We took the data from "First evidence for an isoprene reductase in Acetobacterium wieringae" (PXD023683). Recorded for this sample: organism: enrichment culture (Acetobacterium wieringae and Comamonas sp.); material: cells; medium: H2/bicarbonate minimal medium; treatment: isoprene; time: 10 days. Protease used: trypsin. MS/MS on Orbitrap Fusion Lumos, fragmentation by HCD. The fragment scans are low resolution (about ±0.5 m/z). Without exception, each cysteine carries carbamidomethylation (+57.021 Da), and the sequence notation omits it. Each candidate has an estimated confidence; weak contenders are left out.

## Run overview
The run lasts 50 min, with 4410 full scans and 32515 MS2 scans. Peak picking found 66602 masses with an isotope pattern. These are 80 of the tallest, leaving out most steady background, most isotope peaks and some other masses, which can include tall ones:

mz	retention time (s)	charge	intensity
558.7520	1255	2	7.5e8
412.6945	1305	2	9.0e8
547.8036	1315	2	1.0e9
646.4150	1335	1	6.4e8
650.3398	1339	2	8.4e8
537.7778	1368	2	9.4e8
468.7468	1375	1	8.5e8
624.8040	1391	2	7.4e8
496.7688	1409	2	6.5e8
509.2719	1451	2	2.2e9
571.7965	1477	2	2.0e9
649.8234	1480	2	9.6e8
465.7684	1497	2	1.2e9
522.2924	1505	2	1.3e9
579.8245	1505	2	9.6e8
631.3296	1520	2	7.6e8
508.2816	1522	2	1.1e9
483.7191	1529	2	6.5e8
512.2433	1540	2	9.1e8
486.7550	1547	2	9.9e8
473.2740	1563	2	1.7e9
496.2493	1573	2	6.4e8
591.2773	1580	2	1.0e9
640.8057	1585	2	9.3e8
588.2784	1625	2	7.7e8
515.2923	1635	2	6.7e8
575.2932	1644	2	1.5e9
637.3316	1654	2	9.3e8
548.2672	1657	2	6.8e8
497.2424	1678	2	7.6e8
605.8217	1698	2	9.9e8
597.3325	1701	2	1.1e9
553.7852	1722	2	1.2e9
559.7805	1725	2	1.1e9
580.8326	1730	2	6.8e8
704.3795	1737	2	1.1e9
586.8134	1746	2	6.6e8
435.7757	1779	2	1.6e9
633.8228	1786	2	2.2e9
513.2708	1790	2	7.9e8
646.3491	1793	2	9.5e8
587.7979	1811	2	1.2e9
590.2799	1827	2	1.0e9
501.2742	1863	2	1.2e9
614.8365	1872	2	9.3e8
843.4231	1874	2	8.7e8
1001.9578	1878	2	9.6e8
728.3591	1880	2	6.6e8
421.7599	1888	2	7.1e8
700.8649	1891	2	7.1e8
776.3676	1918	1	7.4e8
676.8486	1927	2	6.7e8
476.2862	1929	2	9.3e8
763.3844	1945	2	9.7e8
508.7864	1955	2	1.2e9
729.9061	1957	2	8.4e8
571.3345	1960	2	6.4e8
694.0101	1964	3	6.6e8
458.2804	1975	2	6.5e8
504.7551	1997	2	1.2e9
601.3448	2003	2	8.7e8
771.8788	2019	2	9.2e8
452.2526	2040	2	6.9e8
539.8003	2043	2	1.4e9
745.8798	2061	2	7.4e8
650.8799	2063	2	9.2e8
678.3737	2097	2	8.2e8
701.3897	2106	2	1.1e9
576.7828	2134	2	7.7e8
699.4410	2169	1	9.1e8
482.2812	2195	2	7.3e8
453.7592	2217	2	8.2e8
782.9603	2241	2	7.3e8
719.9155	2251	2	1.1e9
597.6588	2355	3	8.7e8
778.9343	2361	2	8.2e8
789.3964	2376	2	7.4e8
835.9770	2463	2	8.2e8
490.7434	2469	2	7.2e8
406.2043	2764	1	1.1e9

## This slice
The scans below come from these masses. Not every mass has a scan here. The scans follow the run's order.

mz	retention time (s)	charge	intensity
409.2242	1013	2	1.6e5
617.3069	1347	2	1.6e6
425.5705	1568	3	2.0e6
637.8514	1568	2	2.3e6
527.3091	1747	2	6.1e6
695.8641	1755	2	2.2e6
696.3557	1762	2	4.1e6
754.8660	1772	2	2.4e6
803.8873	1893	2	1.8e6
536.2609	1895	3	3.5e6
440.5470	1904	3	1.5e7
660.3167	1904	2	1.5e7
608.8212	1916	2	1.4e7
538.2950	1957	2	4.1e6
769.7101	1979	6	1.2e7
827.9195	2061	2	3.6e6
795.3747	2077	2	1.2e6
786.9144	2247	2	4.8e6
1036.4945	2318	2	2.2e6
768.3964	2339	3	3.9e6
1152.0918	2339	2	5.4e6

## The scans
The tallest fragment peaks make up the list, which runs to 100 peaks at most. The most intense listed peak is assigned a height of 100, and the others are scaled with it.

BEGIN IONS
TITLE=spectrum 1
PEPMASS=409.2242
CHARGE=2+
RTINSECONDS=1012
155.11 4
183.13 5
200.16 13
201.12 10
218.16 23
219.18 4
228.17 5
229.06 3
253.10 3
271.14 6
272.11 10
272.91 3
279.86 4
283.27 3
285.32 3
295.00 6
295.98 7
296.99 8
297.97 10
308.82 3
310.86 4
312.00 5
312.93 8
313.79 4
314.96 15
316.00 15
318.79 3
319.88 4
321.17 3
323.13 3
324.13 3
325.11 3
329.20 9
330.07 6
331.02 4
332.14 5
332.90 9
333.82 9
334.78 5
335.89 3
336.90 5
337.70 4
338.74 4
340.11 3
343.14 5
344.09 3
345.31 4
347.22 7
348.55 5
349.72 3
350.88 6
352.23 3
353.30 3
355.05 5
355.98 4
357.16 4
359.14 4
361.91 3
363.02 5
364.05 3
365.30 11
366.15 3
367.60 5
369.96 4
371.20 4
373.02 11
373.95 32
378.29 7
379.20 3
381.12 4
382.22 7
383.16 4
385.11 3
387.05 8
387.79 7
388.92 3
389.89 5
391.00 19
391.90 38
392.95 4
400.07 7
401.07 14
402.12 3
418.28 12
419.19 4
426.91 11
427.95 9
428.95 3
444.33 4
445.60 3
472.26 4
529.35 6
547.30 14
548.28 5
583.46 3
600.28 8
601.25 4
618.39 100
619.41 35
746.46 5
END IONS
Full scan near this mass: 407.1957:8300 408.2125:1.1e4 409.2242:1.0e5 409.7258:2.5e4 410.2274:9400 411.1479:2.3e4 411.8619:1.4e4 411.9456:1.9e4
Assigned peaks:
y2: 218.16
y3: 347.22
y4: 418.28
y5: 547.30
y6: 618.39
y7: 746.46
y7^2: 373.95
b2: 200.16
b3: 271.14
b6: 600.28
y3-H2O: 329.20
b2-NH3: 183.13
b4-H2O: 382.22
y4 13C: 419.19
y5 13C: 548.28
y6 13C: 619.41
What it could be:
- AKAEAEAK, probability 90%

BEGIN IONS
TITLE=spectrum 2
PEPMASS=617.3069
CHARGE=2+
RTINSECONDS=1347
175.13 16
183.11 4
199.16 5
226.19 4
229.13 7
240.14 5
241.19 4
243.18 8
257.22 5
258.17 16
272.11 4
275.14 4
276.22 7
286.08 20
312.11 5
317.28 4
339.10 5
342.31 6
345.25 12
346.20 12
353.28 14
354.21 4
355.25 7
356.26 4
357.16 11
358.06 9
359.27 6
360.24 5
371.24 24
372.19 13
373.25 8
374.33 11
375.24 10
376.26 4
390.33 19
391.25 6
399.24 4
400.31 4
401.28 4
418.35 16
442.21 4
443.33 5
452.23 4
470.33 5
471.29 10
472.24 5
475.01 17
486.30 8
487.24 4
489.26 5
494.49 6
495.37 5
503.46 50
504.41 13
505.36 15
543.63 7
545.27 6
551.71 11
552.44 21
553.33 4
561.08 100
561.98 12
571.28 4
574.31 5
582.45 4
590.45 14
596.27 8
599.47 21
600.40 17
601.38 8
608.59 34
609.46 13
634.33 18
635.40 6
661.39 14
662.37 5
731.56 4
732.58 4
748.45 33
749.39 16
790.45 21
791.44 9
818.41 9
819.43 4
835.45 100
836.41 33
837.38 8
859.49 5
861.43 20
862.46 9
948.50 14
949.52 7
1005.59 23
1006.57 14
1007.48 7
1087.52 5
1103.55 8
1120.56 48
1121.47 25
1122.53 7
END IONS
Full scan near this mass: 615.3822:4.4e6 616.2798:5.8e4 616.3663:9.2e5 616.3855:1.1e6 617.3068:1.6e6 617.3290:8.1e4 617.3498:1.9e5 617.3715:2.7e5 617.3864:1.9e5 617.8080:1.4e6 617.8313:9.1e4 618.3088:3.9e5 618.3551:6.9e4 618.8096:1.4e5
Assigned peaks:
y1: 175.13
y3: 390.33
y4: 505.36
y5: 634.33
y6: 748.45
y7: 835.45
y7^2: 418.35
y8: 948.50
y8^2: 475.01
y9: 1005.59
y9^2: 503.46
y10: 1120.56
y10^2: 561.08
b2: 229.13
b3: 286.08
b4: 399.24
b5: 486.30
y7-NH3: 818.41
y10-NH3: 1103.55
a3: 258.17
a4: 371.24
p-H2O^2: 608.59
y3 13C: 391.25
y5 13C: 635.40
y6 13C: 749.39
y7-NH3 13C: 819.43
y7 13C: 836.41
y8 13C: 949.52
y9 13C: 1006.57
y10 13C: 1121.47
What it could be:
- LDGLSNEDSKR, probability 99%

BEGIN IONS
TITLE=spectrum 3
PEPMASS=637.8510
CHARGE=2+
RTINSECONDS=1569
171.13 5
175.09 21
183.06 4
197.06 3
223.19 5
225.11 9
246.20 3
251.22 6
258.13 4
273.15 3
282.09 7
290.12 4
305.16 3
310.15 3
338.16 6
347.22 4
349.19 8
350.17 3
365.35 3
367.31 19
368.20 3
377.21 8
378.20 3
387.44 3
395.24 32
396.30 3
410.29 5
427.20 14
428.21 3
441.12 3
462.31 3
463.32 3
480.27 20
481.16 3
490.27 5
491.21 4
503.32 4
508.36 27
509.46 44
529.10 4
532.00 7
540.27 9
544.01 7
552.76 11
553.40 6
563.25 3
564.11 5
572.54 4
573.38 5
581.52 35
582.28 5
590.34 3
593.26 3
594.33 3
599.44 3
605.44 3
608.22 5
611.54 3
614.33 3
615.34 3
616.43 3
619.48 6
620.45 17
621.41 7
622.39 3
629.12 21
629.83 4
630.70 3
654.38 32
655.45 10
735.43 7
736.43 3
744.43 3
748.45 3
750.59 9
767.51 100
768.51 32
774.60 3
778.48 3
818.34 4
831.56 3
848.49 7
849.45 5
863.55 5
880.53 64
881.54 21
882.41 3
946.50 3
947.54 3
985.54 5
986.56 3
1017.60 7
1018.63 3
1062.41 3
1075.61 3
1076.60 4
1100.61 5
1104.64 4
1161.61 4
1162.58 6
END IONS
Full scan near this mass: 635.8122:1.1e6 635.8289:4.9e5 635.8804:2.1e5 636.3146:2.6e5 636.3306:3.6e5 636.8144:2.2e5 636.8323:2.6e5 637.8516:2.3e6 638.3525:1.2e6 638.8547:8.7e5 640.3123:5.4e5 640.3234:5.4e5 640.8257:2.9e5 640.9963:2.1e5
Assigned peaks:
y1: 175.09
y2: 290.12
y3: 427.20
y4: 540.27
y5: 654.38
y6: 767.51
y7: 880.53
y8: 1017.60
y8^2: 509.46
y9: 1104.64
y9^2: 552.76
y10: 1161.61
y10^2: 581.52
b2: 171.13
b3: 258.13
b4: 395.24
b5: 508.36
b6: 621.41
b7: 735.43
b8: 848.49
b9: 985.54
b10: 1100.61
y2-NH3: 273.15
y7-NH3: 863.55
b4-H2O: 377.21
b5-H2O: 490.27
b8-NH3: 831.56
a4: 367.31
a5: 480.27
p-H2O^2: 629.12
b4 13C: 396.30
y3 13C: 428.21
b6 13C: 622.39
y5 13C: 655.45
b7 13C: 736.43
y6 13C: 768.51
b8 13C: 849.45
y7 13C: 881.54
b9 13C: 986.56
y8 13C: 1018.63
What it could be:
- IGSHIINIHDR, probability 99%

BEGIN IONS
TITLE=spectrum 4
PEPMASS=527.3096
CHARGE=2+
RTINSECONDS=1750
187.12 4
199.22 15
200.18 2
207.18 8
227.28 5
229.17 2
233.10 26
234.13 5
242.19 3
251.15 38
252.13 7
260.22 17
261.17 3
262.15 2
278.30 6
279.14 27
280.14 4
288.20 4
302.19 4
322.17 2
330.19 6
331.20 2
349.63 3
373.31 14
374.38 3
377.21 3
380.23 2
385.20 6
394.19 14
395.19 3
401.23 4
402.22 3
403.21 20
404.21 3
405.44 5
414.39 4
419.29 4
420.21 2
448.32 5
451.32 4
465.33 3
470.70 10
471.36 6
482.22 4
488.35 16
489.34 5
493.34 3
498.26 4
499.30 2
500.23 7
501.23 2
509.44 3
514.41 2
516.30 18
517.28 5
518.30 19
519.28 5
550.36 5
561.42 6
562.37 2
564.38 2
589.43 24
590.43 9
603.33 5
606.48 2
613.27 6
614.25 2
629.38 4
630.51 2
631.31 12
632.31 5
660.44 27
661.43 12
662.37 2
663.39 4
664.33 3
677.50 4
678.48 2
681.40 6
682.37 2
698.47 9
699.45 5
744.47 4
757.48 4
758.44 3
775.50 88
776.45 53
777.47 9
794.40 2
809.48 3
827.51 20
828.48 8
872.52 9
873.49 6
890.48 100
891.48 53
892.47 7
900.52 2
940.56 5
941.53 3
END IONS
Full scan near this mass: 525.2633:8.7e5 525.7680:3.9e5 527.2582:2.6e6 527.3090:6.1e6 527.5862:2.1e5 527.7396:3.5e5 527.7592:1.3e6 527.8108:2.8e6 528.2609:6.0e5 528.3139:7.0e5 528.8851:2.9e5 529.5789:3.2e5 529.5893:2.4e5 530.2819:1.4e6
Assigned peaks:
y2: 278.30
y3: 377.21
y4: 448.32
y5: 561.42
y6: 698.47
y7: 827.51
y8: 940.56
y8^2: 470.70
b2: 227.28
b4: 493.34
b5: 606.48
b6: 677.50
y2-H2O: 260.22
y7-H2O: 809.48
a2: 199.22
p-H2O^2: 518.30
y5 13C: 562.37
b6 13C: 678.48
y6 13C: 699.45
y7 13C: 828.48
y8 13C: 941.53
What it could be:
- IIEHLAVMK, probability 99%

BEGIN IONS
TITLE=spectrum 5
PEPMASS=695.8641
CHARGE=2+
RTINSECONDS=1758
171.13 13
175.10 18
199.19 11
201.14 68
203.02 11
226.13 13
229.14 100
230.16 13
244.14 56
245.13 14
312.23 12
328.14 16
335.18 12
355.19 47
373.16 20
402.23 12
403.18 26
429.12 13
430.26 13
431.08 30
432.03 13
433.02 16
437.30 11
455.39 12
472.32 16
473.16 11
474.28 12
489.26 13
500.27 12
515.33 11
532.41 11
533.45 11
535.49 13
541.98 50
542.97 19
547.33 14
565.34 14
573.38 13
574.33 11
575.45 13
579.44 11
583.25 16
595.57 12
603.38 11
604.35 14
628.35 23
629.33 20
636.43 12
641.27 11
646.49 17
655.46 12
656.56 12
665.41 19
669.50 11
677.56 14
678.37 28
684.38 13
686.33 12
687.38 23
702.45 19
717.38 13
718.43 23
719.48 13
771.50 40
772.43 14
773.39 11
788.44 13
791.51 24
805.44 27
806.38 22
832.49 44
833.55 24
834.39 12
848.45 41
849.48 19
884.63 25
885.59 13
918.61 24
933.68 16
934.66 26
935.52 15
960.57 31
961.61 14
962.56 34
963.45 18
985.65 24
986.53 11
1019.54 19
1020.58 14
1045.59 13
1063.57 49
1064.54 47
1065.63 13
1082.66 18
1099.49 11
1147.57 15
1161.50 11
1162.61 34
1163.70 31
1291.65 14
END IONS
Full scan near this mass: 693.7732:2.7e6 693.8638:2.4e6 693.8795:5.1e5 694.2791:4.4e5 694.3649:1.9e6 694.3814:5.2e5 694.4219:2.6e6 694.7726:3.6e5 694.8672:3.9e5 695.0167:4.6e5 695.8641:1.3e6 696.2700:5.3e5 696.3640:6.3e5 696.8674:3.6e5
Assigned peaks:
y2: 244.14
y3: 373.16
y4: 472.32
y6: 628.35
y7: 791.51
y8: 848.45
y9: 962.56
y10: 1063.57
y10^2: 532.41
y11: 1162.61
y12: 1291.65
y12^2: 646.49
b2: 229.14
b3: 328.14
b4: 429.12
b11: 1147.57
y2-H2O: 226.13
y3-H2O: 355.19
y10-H2O: 1045.59
b6-NH3: 583.25
a2: 201.14
a5: 515.33
y8 13C: 849.48
y9 13C: 963.45
y11 13C: 1163.70
What it could be:
- VEVTNGYGVVEPK, probability 99%

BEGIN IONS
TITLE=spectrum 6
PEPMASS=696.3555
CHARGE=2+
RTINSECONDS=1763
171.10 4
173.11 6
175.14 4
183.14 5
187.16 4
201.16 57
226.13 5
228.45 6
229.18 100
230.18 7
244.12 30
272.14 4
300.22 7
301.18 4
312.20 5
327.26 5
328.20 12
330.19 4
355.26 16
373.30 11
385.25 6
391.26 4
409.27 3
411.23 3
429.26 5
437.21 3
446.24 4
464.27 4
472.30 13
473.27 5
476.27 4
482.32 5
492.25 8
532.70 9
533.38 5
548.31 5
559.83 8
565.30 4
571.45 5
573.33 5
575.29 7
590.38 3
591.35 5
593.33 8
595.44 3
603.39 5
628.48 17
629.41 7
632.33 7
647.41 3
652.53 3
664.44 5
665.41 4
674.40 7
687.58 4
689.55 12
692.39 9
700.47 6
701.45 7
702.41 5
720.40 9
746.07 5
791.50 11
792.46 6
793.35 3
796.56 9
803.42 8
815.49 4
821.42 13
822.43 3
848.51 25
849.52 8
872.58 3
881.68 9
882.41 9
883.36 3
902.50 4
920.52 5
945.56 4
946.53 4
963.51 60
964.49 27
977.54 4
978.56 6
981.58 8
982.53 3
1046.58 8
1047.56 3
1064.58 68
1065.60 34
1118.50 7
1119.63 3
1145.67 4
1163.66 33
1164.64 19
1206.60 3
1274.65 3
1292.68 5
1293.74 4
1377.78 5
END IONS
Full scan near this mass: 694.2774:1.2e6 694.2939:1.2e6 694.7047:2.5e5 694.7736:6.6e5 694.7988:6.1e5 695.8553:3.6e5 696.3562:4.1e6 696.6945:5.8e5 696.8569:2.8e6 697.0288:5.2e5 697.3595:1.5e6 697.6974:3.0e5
Relative to scan 5, the neutral mass is about 0.98 Da heavier. The peaks in common include that scan's b4, y2, y3, y4, y6, y7, y8 and y10^2.
Assigned peaks:
y2: 244.12
y3: 373.30
y4: 472.30
y5: 571.45
y6: 628.48
y7: 791.50
y8: 848.51
y9: 963.51
y9^2: 482.32
y10: 1064.58
y10^2: 532.70
y11: 1163.66
y12: 1292.68
b2: 229.18
b3: 328.20
b4: 429.26
b8: 821.42
b9: 920.52
y3-H2O: 355.26
y9-H2O: 945.56
y9-NH3: 946.53
y10-H2O: 1046.58
y11-H2O: 1145.67
y12-H2O: 1274.65
b4-H2O: 411.23
b8-H2O: 803.42
b9-H2O: 902.50
a2: 201.16
a3: 300.22
y4 13C: 473.27
y6 13C: 629.41
y7 13C: 792.46
b8 13C: 822.43
y8 13C: 849.52
y9 13C: 964.49
y10 13C: 1065.60
y11 13C: 1164.64
y12 13C: 1293.74
What it could be:
- VEVTN(+0.98)GYGVVEPK, probability 98%

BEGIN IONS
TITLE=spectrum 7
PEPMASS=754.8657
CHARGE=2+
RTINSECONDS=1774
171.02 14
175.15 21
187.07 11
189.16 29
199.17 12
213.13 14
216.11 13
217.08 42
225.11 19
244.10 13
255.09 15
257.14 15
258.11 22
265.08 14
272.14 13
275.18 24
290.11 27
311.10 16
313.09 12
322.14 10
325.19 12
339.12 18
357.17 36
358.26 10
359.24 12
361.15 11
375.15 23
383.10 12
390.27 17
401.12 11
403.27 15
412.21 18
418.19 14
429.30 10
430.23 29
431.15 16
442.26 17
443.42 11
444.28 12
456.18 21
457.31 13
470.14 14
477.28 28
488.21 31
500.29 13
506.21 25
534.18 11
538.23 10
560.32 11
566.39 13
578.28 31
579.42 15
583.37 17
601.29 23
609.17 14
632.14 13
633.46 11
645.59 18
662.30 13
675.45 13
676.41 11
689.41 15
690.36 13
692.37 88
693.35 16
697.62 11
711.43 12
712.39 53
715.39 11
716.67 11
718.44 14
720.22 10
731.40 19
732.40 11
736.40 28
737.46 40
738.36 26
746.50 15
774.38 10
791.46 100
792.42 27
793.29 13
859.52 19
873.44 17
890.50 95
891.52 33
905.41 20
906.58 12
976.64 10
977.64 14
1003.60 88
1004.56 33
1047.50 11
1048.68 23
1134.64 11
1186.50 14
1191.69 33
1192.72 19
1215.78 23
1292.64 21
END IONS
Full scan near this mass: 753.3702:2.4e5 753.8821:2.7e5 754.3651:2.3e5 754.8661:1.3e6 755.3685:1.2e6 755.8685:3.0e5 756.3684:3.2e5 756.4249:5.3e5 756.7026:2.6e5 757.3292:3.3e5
Assigned peaks:
y2: 275.18
y3: 390.27
y4: 477.28
y5: 578.28
y6: 692.37
y7: 791.46
y8: 890.50
y9: 1003.60
y10: 1134.64
y11: 1191.69
y12: 1292.64
y13^2: 711.43
b2: 217.08
b4: 375.15
b5: 506.21
b7: 718.44
y5-H2O: 560.32
y7-NH3: 774.38
y8-NH3: 873.44
b2-H2O: 199.17
b4-H2O: 357.17
b5-H2O: 488.21
b6-H2O: 601.29
a2: 189.16
a3: 290.11
b4-H2O 13C: 358.26
y5 13C: 579.42
y6 13C: 693.35
y7 13C: 792.42
y8 13C: 891.52
y9 13C: 1004.56
y11 13C: 1192.72
What it could be:
- SETGMLVVNTSDQK, probability 99%

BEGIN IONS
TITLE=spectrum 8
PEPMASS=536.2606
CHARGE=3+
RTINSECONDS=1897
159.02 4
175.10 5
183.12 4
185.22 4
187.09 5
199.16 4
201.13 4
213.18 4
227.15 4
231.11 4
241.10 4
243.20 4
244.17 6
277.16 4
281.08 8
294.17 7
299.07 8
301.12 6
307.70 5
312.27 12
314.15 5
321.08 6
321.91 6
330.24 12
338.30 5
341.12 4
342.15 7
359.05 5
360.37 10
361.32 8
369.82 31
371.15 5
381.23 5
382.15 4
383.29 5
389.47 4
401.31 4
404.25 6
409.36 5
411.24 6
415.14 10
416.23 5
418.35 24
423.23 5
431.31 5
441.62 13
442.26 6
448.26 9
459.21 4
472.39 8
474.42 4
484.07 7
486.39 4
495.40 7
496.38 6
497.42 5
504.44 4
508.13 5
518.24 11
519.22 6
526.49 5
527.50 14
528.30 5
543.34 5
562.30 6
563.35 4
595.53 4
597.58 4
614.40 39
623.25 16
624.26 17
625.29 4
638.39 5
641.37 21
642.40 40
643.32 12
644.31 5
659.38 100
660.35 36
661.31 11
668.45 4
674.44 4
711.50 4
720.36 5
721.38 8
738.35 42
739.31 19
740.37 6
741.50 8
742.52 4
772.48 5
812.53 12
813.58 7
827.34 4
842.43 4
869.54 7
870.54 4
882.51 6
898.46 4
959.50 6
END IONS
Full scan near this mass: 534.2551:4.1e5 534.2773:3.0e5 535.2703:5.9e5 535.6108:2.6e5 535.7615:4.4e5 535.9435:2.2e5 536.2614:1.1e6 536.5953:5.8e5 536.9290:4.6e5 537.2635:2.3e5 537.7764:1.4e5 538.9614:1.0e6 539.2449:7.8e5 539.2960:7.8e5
Assigned peaks:
y2: 244.17
y4: 448.26
y5: 562.30
y6: 659.38
y6^2: 330.24
y7: 772.48
y8: 869.54
b6: 738.35
b6^2: 369.82
b7^2: 418.35
y6-NH3: 642.40
b5-H2O: 623.25
b5-NH3: 624.26
b5 or y6-H2O: 641.37
b5-NH3 13C: 625.29
y6-NH3 13C: 643.32
y6 13C: 660.35
b6 13C: 739.31
y8 13C: 870.54
What it could be:
- QMHEDPPIPNFGPK, probability 99%

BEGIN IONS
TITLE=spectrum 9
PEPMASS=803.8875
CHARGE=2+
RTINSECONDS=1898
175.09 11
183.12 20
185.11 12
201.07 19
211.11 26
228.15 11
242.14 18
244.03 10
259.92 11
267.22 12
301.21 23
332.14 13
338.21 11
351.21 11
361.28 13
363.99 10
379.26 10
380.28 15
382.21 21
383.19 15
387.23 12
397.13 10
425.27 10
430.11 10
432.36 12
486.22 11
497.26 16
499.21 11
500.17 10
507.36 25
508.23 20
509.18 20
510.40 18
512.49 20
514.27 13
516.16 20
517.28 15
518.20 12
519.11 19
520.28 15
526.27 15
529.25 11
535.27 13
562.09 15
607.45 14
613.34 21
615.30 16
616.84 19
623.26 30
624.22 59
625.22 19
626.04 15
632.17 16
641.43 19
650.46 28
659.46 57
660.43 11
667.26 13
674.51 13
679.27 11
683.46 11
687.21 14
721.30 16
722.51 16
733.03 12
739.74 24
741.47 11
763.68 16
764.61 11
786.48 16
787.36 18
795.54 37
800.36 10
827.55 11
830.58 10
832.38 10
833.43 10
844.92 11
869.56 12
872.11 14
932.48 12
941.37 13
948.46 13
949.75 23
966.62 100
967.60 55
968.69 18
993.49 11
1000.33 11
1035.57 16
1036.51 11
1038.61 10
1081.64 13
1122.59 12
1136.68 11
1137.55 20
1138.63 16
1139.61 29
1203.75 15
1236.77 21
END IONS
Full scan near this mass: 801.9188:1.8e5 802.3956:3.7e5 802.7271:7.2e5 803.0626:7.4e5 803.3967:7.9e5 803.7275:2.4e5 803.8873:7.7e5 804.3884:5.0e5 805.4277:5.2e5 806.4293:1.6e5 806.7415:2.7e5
Assigned peaks:
y3: 301.21
y6: 659.46
y8: 869.56
y9: 966.62
y10: 1081.64
b3: 397.13
b4: 526.27
b8: 948.46
b2-H2O: 242.14
b3-H2O: 379.26
b3-NH3: 380.28
b5-H2O: 623.26
b5-NH3: 624.22
b6-NH3: 721.30
a5: 613.34
b5 or y6-H2O: 641.43
b5-NH3 13C: 625.22
y6 13C: 660.43
y9 13C: 967.60
What it could be:
- QMHEDPPIPNFGPK, probability 99%

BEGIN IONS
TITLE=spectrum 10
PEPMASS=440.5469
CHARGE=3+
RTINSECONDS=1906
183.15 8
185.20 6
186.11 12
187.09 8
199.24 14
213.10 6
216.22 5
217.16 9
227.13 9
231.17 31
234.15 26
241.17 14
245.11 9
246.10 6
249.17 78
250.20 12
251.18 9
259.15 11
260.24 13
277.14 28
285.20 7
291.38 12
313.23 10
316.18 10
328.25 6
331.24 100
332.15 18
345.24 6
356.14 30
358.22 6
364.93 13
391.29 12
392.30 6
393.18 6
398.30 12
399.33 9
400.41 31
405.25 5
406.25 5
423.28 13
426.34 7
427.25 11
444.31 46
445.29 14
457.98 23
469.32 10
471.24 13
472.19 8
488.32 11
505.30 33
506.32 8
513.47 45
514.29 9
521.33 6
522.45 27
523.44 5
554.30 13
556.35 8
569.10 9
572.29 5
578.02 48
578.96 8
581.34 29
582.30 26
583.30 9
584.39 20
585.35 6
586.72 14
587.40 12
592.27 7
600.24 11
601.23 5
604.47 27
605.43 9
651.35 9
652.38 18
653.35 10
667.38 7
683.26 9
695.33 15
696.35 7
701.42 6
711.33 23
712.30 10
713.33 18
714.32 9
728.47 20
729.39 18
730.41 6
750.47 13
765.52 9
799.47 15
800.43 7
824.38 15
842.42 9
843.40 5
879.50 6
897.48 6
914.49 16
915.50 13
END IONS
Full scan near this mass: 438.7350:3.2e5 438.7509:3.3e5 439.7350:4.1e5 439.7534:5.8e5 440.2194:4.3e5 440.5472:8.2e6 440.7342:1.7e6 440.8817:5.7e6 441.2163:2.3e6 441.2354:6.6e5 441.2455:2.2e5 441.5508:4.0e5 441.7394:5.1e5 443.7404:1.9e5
Assigned peaks:
y2: 234.15
y3: 331.24
y4: 444.31
y5: 581.34
y5^2: 291.38
y6: 728.47
y6^2: 364.93
y7: 799.47
y7^2: 400.41
y8: 914.49
y8^2: 457.98
y9^2: 522.45
b2: 277.14
b4: 521.33
b5: 592.27
y2-H2O: 216.22
y2-NH3: 217.16
y3-H2O: 313.23
y4-H2O: 426.34
y4-NH3: 427.25
y8-NH3: 897.48
y9-H2O^2: 513.47
b2-H2O: 259.15
a2: 249.17
y4 13C: 445.29
y7 13C: 800.43
What it could be:
- FEEDAFHLPSK, probability 99%

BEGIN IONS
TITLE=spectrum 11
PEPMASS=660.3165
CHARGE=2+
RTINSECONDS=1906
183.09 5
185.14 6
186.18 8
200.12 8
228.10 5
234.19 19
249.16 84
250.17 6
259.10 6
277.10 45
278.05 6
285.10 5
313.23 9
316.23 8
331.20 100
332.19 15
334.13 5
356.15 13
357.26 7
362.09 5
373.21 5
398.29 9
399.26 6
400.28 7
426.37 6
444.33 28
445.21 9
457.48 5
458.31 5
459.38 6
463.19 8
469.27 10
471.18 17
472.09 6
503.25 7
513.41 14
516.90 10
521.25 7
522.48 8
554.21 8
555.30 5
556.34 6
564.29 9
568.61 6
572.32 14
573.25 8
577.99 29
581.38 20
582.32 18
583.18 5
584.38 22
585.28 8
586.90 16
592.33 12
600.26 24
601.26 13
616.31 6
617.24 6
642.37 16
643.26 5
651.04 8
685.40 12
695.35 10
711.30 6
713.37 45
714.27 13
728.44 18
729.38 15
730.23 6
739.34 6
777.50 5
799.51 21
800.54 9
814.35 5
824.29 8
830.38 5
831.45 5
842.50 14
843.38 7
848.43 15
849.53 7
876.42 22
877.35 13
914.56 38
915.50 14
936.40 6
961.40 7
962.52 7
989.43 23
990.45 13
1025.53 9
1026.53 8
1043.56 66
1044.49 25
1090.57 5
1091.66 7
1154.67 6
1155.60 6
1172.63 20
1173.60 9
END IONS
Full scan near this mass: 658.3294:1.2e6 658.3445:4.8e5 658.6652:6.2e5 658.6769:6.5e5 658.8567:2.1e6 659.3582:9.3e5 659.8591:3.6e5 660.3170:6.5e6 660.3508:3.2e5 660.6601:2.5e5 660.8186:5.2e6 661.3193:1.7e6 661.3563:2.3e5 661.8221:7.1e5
The same neutral mass as scan 10, at another charge and at about the same time. The peaks in common include scan 10's y2, y3, y4, y5, y6, y7, y7^2 and y8.
Assigned peaks:
y2: 234.19
y3: 331.20
y4: 444.33
y5: 581.38
y6: 728.44
y7: 799.51
y7^2: 400.28
y8: 914.56
y9: 1043.56
y10: 1172.63
y10^2: 586.90
b2: 277.10
b4: 521.25
b5: 592.33
b6: 739.34
b7: 876.42
b8: 989.43
y3-H2O: 313.23
y4-H2O: 426.37
y9-H2O: 1025.53
y10-H2O: 1154.67
b2-H2O: 259.10
b4-H2O: 503.25
a2: 249.16
a7: 848.43
a5 or y5-NH3: 564.29
y4 13C: 445.21
y7 13C: 800.54
b7 13C: 877.35
y8 13C: 915.50
b8 13C: 990.45
y9 13C: 1044.49
What it could be:
- FEEDAFHLPSK, probability 99%

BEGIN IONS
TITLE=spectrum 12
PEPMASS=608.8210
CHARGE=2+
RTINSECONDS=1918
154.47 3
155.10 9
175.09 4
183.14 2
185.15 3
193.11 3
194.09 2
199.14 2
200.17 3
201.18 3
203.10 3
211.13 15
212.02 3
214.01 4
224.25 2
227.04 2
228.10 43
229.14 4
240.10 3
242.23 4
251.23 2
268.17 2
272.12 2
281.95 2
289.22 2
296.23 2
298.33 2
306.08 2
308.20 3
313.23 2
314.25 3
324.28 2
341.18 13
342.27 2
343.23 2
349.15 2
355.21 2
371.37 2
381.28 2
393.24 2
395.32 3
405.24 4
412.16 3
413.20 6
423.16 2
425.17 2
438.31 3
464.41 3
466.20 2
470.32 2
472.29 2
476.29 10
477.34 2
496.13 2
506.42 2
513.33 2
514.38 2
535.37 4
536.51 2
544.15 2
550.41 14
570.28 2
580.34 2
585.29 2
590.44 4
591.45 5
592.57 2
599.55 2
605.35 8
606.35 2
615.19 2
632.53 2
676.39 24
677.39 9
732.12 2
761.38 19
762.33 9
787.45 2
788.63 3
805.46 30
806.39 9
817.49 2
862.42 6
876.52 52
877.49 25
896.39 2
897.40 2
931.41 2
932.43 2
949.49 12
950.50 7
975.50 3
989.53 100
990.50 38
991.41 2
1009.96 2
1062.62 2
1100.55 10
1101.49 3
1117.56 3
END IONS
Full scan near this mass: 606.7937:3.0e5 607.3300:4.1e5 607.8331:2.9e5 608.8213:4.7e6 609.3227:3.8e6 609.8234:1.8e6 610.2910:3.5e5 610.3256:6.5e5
Assigned peaks:
y1: 175.09
y2: 306.08
y3: 405.24
y4: 476.29
y5: 605.35
y6: 676.39
y7: 805.46
y8: 876.52
y9: 989.53
y10: 1117.56
b2: 228.10
b3: 341.18
y10-NH3: 1100.55
y10-H2O^2: 550.41
b2-NH3: 211.13
b4-NH3: 395.32
a2: 200.17
a3: 313.23
y4 13C: 477.34
y5 13C: 606.35
y6 13C: 677.39
y7 13C: 806.39
y8 13C: 877.49
y9 13C: 990.50
y10-NH3 13C: 1101.49
What it could be:
- VQLAEAEAVMR, probability 99%

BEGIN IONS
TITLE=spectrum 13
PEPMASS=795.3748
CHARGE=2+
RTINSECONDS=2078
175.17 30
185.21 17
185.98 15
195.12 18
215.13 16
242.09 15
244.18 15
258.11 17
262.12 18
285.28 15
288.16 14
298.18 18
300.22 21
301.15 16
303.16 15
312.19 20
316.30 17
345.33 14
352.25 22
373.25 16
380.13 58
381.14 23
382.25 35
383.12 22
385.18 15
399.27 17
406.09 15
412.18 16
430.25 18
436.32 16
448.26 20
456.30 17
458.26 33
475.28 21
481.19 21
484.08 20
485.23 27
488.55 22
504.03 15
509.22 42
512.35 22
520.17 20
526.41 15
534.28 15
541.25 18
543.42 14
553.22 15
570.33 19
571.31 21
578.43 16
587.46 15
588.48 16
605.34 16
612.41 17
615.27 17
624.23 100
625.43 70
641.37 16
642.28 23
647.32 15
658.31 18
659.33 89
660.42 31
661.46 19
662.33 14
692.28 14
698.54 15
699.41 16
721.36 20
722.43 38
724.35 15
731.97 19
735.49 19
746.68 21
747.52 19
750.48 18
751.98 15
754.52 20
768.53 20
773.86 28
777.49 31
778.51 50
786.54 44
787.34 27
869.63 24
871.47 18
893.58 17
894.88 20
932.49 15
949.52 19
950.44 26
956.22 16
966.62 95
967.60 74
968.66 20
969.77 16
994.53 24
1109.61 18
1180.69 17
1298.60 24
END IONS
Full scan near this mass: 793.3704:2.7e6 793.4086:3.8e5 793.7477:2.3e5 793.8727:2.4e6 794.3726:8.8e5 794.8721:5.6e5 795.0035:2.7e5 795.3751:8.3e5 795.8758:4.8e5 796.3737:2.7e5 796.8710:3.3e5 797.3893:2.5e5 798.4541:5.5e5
Against scan 8, this peptide measures about 17.02 Da lighter. Shared peaks include that scan's y2, y4, y6 and y8. Moved by the same mass: that scan's b6 to 721.36.
Assigned peaks:
y2: 244.18
y4: 448.26
y6: 659.33
y8: 869.63
y9: 966.62
b3: 380.13
b4: 509.22
b5: 624.23
b6: 721.36
b13^2: 722.43
y4-H2O: 430.25
y6-H2O: 641.37
y9-NH3: 949.52
a2: 215.13
a3: 352.25
a4: 481.19
p-H2O^2: 786.54
y6 13C: 660.42
y9 13C: 967.60
What it could be:
- (-17.03)-QMHEDPPIPNFGPK, probability 98%

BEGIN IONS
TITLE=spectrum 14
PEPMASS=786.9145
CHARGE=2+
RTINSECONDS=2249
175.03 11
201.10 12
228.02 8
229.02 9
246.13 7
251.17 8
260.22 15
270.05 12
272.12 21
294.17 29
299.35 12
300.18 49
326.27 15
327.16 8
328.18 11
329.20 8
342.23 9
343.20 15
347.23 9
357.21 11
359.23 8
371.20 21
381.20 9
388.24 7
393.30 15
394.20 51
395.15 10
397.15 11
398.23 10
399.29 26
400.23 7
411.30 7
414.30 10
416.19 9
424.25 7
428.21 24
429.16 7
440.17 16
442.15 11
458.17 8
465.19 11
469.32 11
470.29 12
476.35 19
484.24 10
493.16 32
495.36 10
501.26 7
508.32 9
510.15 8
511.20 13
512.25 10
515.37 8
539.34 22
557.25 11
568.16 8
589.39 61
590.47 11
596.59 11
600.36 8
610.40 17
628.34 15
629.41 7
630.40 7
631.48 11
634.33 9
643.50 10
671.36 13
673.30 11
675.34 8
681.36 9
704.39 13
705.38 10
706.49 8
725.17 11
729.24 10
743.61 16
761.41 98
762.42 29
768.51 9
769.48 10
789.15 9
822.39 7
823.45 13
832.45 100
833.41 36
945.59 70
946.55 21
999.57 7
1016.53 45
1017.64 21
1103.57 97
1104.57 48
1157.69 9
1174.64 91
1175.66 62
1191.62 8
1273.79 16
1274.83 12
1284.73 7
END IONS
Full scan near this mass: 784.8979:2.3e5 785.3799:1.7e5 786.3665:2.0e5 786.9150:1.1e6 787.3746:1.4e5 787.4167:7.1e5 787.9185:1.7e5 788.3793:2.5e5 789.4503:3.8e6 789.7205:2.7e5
Assigned peaks:
y1: 175.03
y2: 246.13
y3: 347.23
y4: 476.35
y5: 589.39
y6: 704.39
y7: 761.41
y8: 832.45
y9: 945.59
y10: 1016.53
y11: 1103.57
y12: 1174.64
y13: 1273.79
b3: 300.18
b4: 399.29
b5: 470.29
b6: 557.25
b7: 628.34
y10-NH3: 999.57
b4-H2O: 381.20
b6-H2O: 539.34
b7-H2O: 610.40
a3: 272.12
a4: 371.20
a7: 600.36
b4 13C: 400.23
y5 13C: 590.47
b7 13C: 629.41
y7 13C: 762.42
y8 13C: 833.41
y9 13C: 946.55
y10 13C: 1017.64
y11 13C: 1104.57
y12 13C: 1175.66
y13 13C: 1274.83
What it could be:
- ADIVASALAGDLETAR, probability 99%

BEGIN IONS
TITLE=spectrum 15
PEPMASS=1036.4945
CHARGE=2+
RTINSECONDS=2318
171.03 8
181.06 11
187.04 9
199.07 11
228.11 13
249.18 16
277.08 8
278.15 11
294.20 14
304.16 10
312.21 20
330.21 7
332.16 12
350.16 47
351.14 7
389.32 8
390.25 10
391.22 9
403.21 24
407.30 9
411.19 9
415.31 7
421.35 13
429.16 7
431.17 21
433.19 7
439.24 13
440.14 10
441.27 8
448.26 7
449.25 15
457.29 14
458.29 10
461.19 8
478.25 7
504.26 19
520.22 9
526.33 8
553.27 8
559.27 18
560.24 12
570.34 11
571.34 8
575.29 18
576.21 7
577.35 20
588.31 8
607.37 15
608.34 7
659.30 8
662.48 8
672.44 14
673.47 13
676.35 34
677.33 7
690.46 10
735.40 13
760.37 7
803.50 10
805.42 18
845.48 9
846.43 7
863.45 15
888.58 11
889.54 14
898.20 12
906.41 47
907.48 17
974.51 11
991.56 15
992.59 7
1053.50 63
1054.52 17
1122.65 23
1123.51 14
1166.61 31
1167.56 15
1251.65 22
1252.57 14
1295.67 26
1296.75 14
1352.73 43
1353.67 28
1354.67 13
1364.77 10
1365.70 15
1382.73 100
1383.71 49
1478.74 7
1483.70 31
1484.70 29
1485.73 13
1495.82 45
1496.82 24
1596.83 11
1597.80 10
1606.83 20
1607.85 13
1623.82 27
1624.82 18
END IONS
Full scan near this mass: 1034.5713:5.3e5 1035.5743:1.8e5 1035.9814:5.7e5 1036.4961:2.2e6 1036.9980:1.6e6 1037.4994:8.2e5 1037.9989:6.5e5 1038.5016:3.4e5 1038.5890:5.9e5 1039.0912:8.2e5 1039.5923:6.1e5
Assigned peaks:
y3: 390.25
y4: 504.26
y5: 575.29
y6: 676.35
y7: 805.42
y9: 1053.50
y10: 1166.61
y11: 1295.67
y12: 1382.73
y13: 1495.82
y14: 1623.82
b2: 187.04
b3: 350.16
b4: 449.25
b5: 577.35
b6: 690.46
y6-NH3: 659.30
y13-NH3: 1478.74
y14-NH3: 1606.83
b3-H2O: 332.16
b4-H2O: 431.17
b5-H2O: 559.27
b6-H2O: 672.44
b7-NH3: 760.37
a6: 662.48
a9: 991.56
y8 or b8: 906.41
b3 13C: 351.14
y5 13C: 576.21
y6 13C: 677.33
y9 13C: 1054.52
y10 13C: 1167.56
y11 13C: 1296.75
y12 13C: 1383.71
y13 13C: 1496.82
y14-NH3 13C: 1607.85
y14 13C: 1624.82
What it could be:
- EGYVQISEIFTETANNEK, probability 99%

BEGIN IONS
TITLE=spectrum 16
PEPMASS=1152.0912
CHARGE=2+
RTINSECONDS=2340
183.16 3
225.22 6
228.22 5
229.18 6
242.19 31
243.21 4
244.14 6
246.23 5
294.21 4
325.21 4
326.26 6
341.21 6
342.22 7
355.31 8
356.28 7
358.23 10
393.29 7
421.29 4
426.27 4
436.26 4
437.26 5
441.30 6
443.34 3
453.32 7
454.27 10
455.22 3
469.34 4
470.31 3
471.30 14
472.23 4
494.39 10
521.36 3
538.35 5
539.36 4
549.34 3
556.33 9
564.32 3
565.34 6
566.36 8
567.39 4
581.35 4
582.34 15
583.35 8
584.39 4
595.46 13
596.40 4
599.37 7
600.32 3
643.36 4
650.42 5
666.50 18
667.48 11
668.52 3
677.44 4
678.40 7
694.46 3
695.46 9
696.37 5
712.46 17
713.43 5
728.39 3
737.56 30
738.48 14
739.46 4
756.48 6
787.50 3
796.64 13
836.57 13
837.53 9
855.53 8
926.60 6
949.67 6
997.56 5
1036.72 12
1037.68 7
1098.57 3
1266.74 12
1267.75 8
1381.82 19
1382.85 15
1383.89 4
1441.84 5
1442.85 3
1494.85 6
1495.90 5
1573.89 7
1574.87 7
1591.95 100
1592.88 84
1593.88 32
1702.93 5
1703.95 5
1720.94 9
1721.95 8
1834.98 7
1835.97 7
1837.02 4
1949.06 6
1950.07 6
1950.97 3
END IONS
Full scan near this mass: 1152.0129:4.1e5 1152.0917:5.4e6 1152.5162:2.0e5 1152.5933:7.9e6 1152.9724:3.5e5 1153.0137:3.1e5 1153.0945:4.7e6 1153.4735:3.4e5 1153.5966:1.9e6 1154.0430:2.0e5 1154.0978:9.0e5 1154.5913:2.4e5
Assigned peaks:
y2: 246.23
y3: 393.29
y4: 494.39
y5: 595.46
y6: 666.50
y7: 737.56
y8: 836.57
y9: 949.67
y10: 1036.72
y12: 1266.74
y13: 1381.82
y14: 1494.85
y15: 1591.95
y15^2: 796.64
y16: 1720.94
y17: 1834.98
y18: 1949.06
b2: 242.19
b3: 355.31
b4: 469.34
b6: 712.46
y2-H2O: 228.22
y2-NH3: 229.18
y15-H2O: 1573.89
y16-H2O: 1702.93
b2-NH3: 225.22
b5-H2O: 565.34
b5-NH3: 566.36
b6-H2O: 694.46
b6-NH3: 695.46
a4: 441.30
y5 13C: 596.40
b6-NH3 13C: 696.37
b6 13C: 713.43
y7 13C: 738.48
y8 13C: 837.53
y13 13C: 1382.85
y14 13C: 1495.90
y15 13C: 1592.88
y16 13C: 1721.95
y17 13C: 1835.97
y18 13C: 1950.07
What it could be:
- IQLNNEPIDDDSLVAATTFVK, probability 99%

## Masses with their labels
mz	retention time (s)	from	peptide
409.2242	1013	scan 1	AKAEAEAK
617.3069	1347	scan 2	LDGLSNEDSKR
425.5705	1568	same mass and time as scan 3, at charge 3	IGSHIINIHDR
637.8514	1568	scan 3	IGSHIINIHDR
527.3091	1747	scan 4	IIEHLAVMK
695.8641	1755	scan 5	VEVTNGYGVVEPK
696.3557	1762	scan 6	VEVTN(+0.98)GYGVVEPK
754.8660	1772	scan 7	SETGMLVVNTSDQK
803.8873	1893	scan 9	QMHEDPPIPNFGPK
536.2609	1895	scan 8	QMHEDPPIPNFGPK
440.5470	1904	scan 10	FEEDAFHLPSK
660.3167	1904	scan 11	FEEDAFHLPSK
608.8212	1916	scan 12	VQLAEAEAVMR
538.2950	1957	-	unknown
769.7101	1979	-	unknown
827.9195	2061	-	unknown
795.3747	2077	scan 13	(-17.03)-QMHEDPPIPNFGPK
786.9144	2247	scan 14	ADIVASALAGDLETAR
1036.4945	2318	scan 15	EGYVQISEIFTETANNEK
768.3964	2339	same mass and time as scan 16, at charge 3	IQLNNEPIDDDSLVAATTFVK
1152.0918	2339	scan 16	IQLNNEPIDDDSLVAATTFVK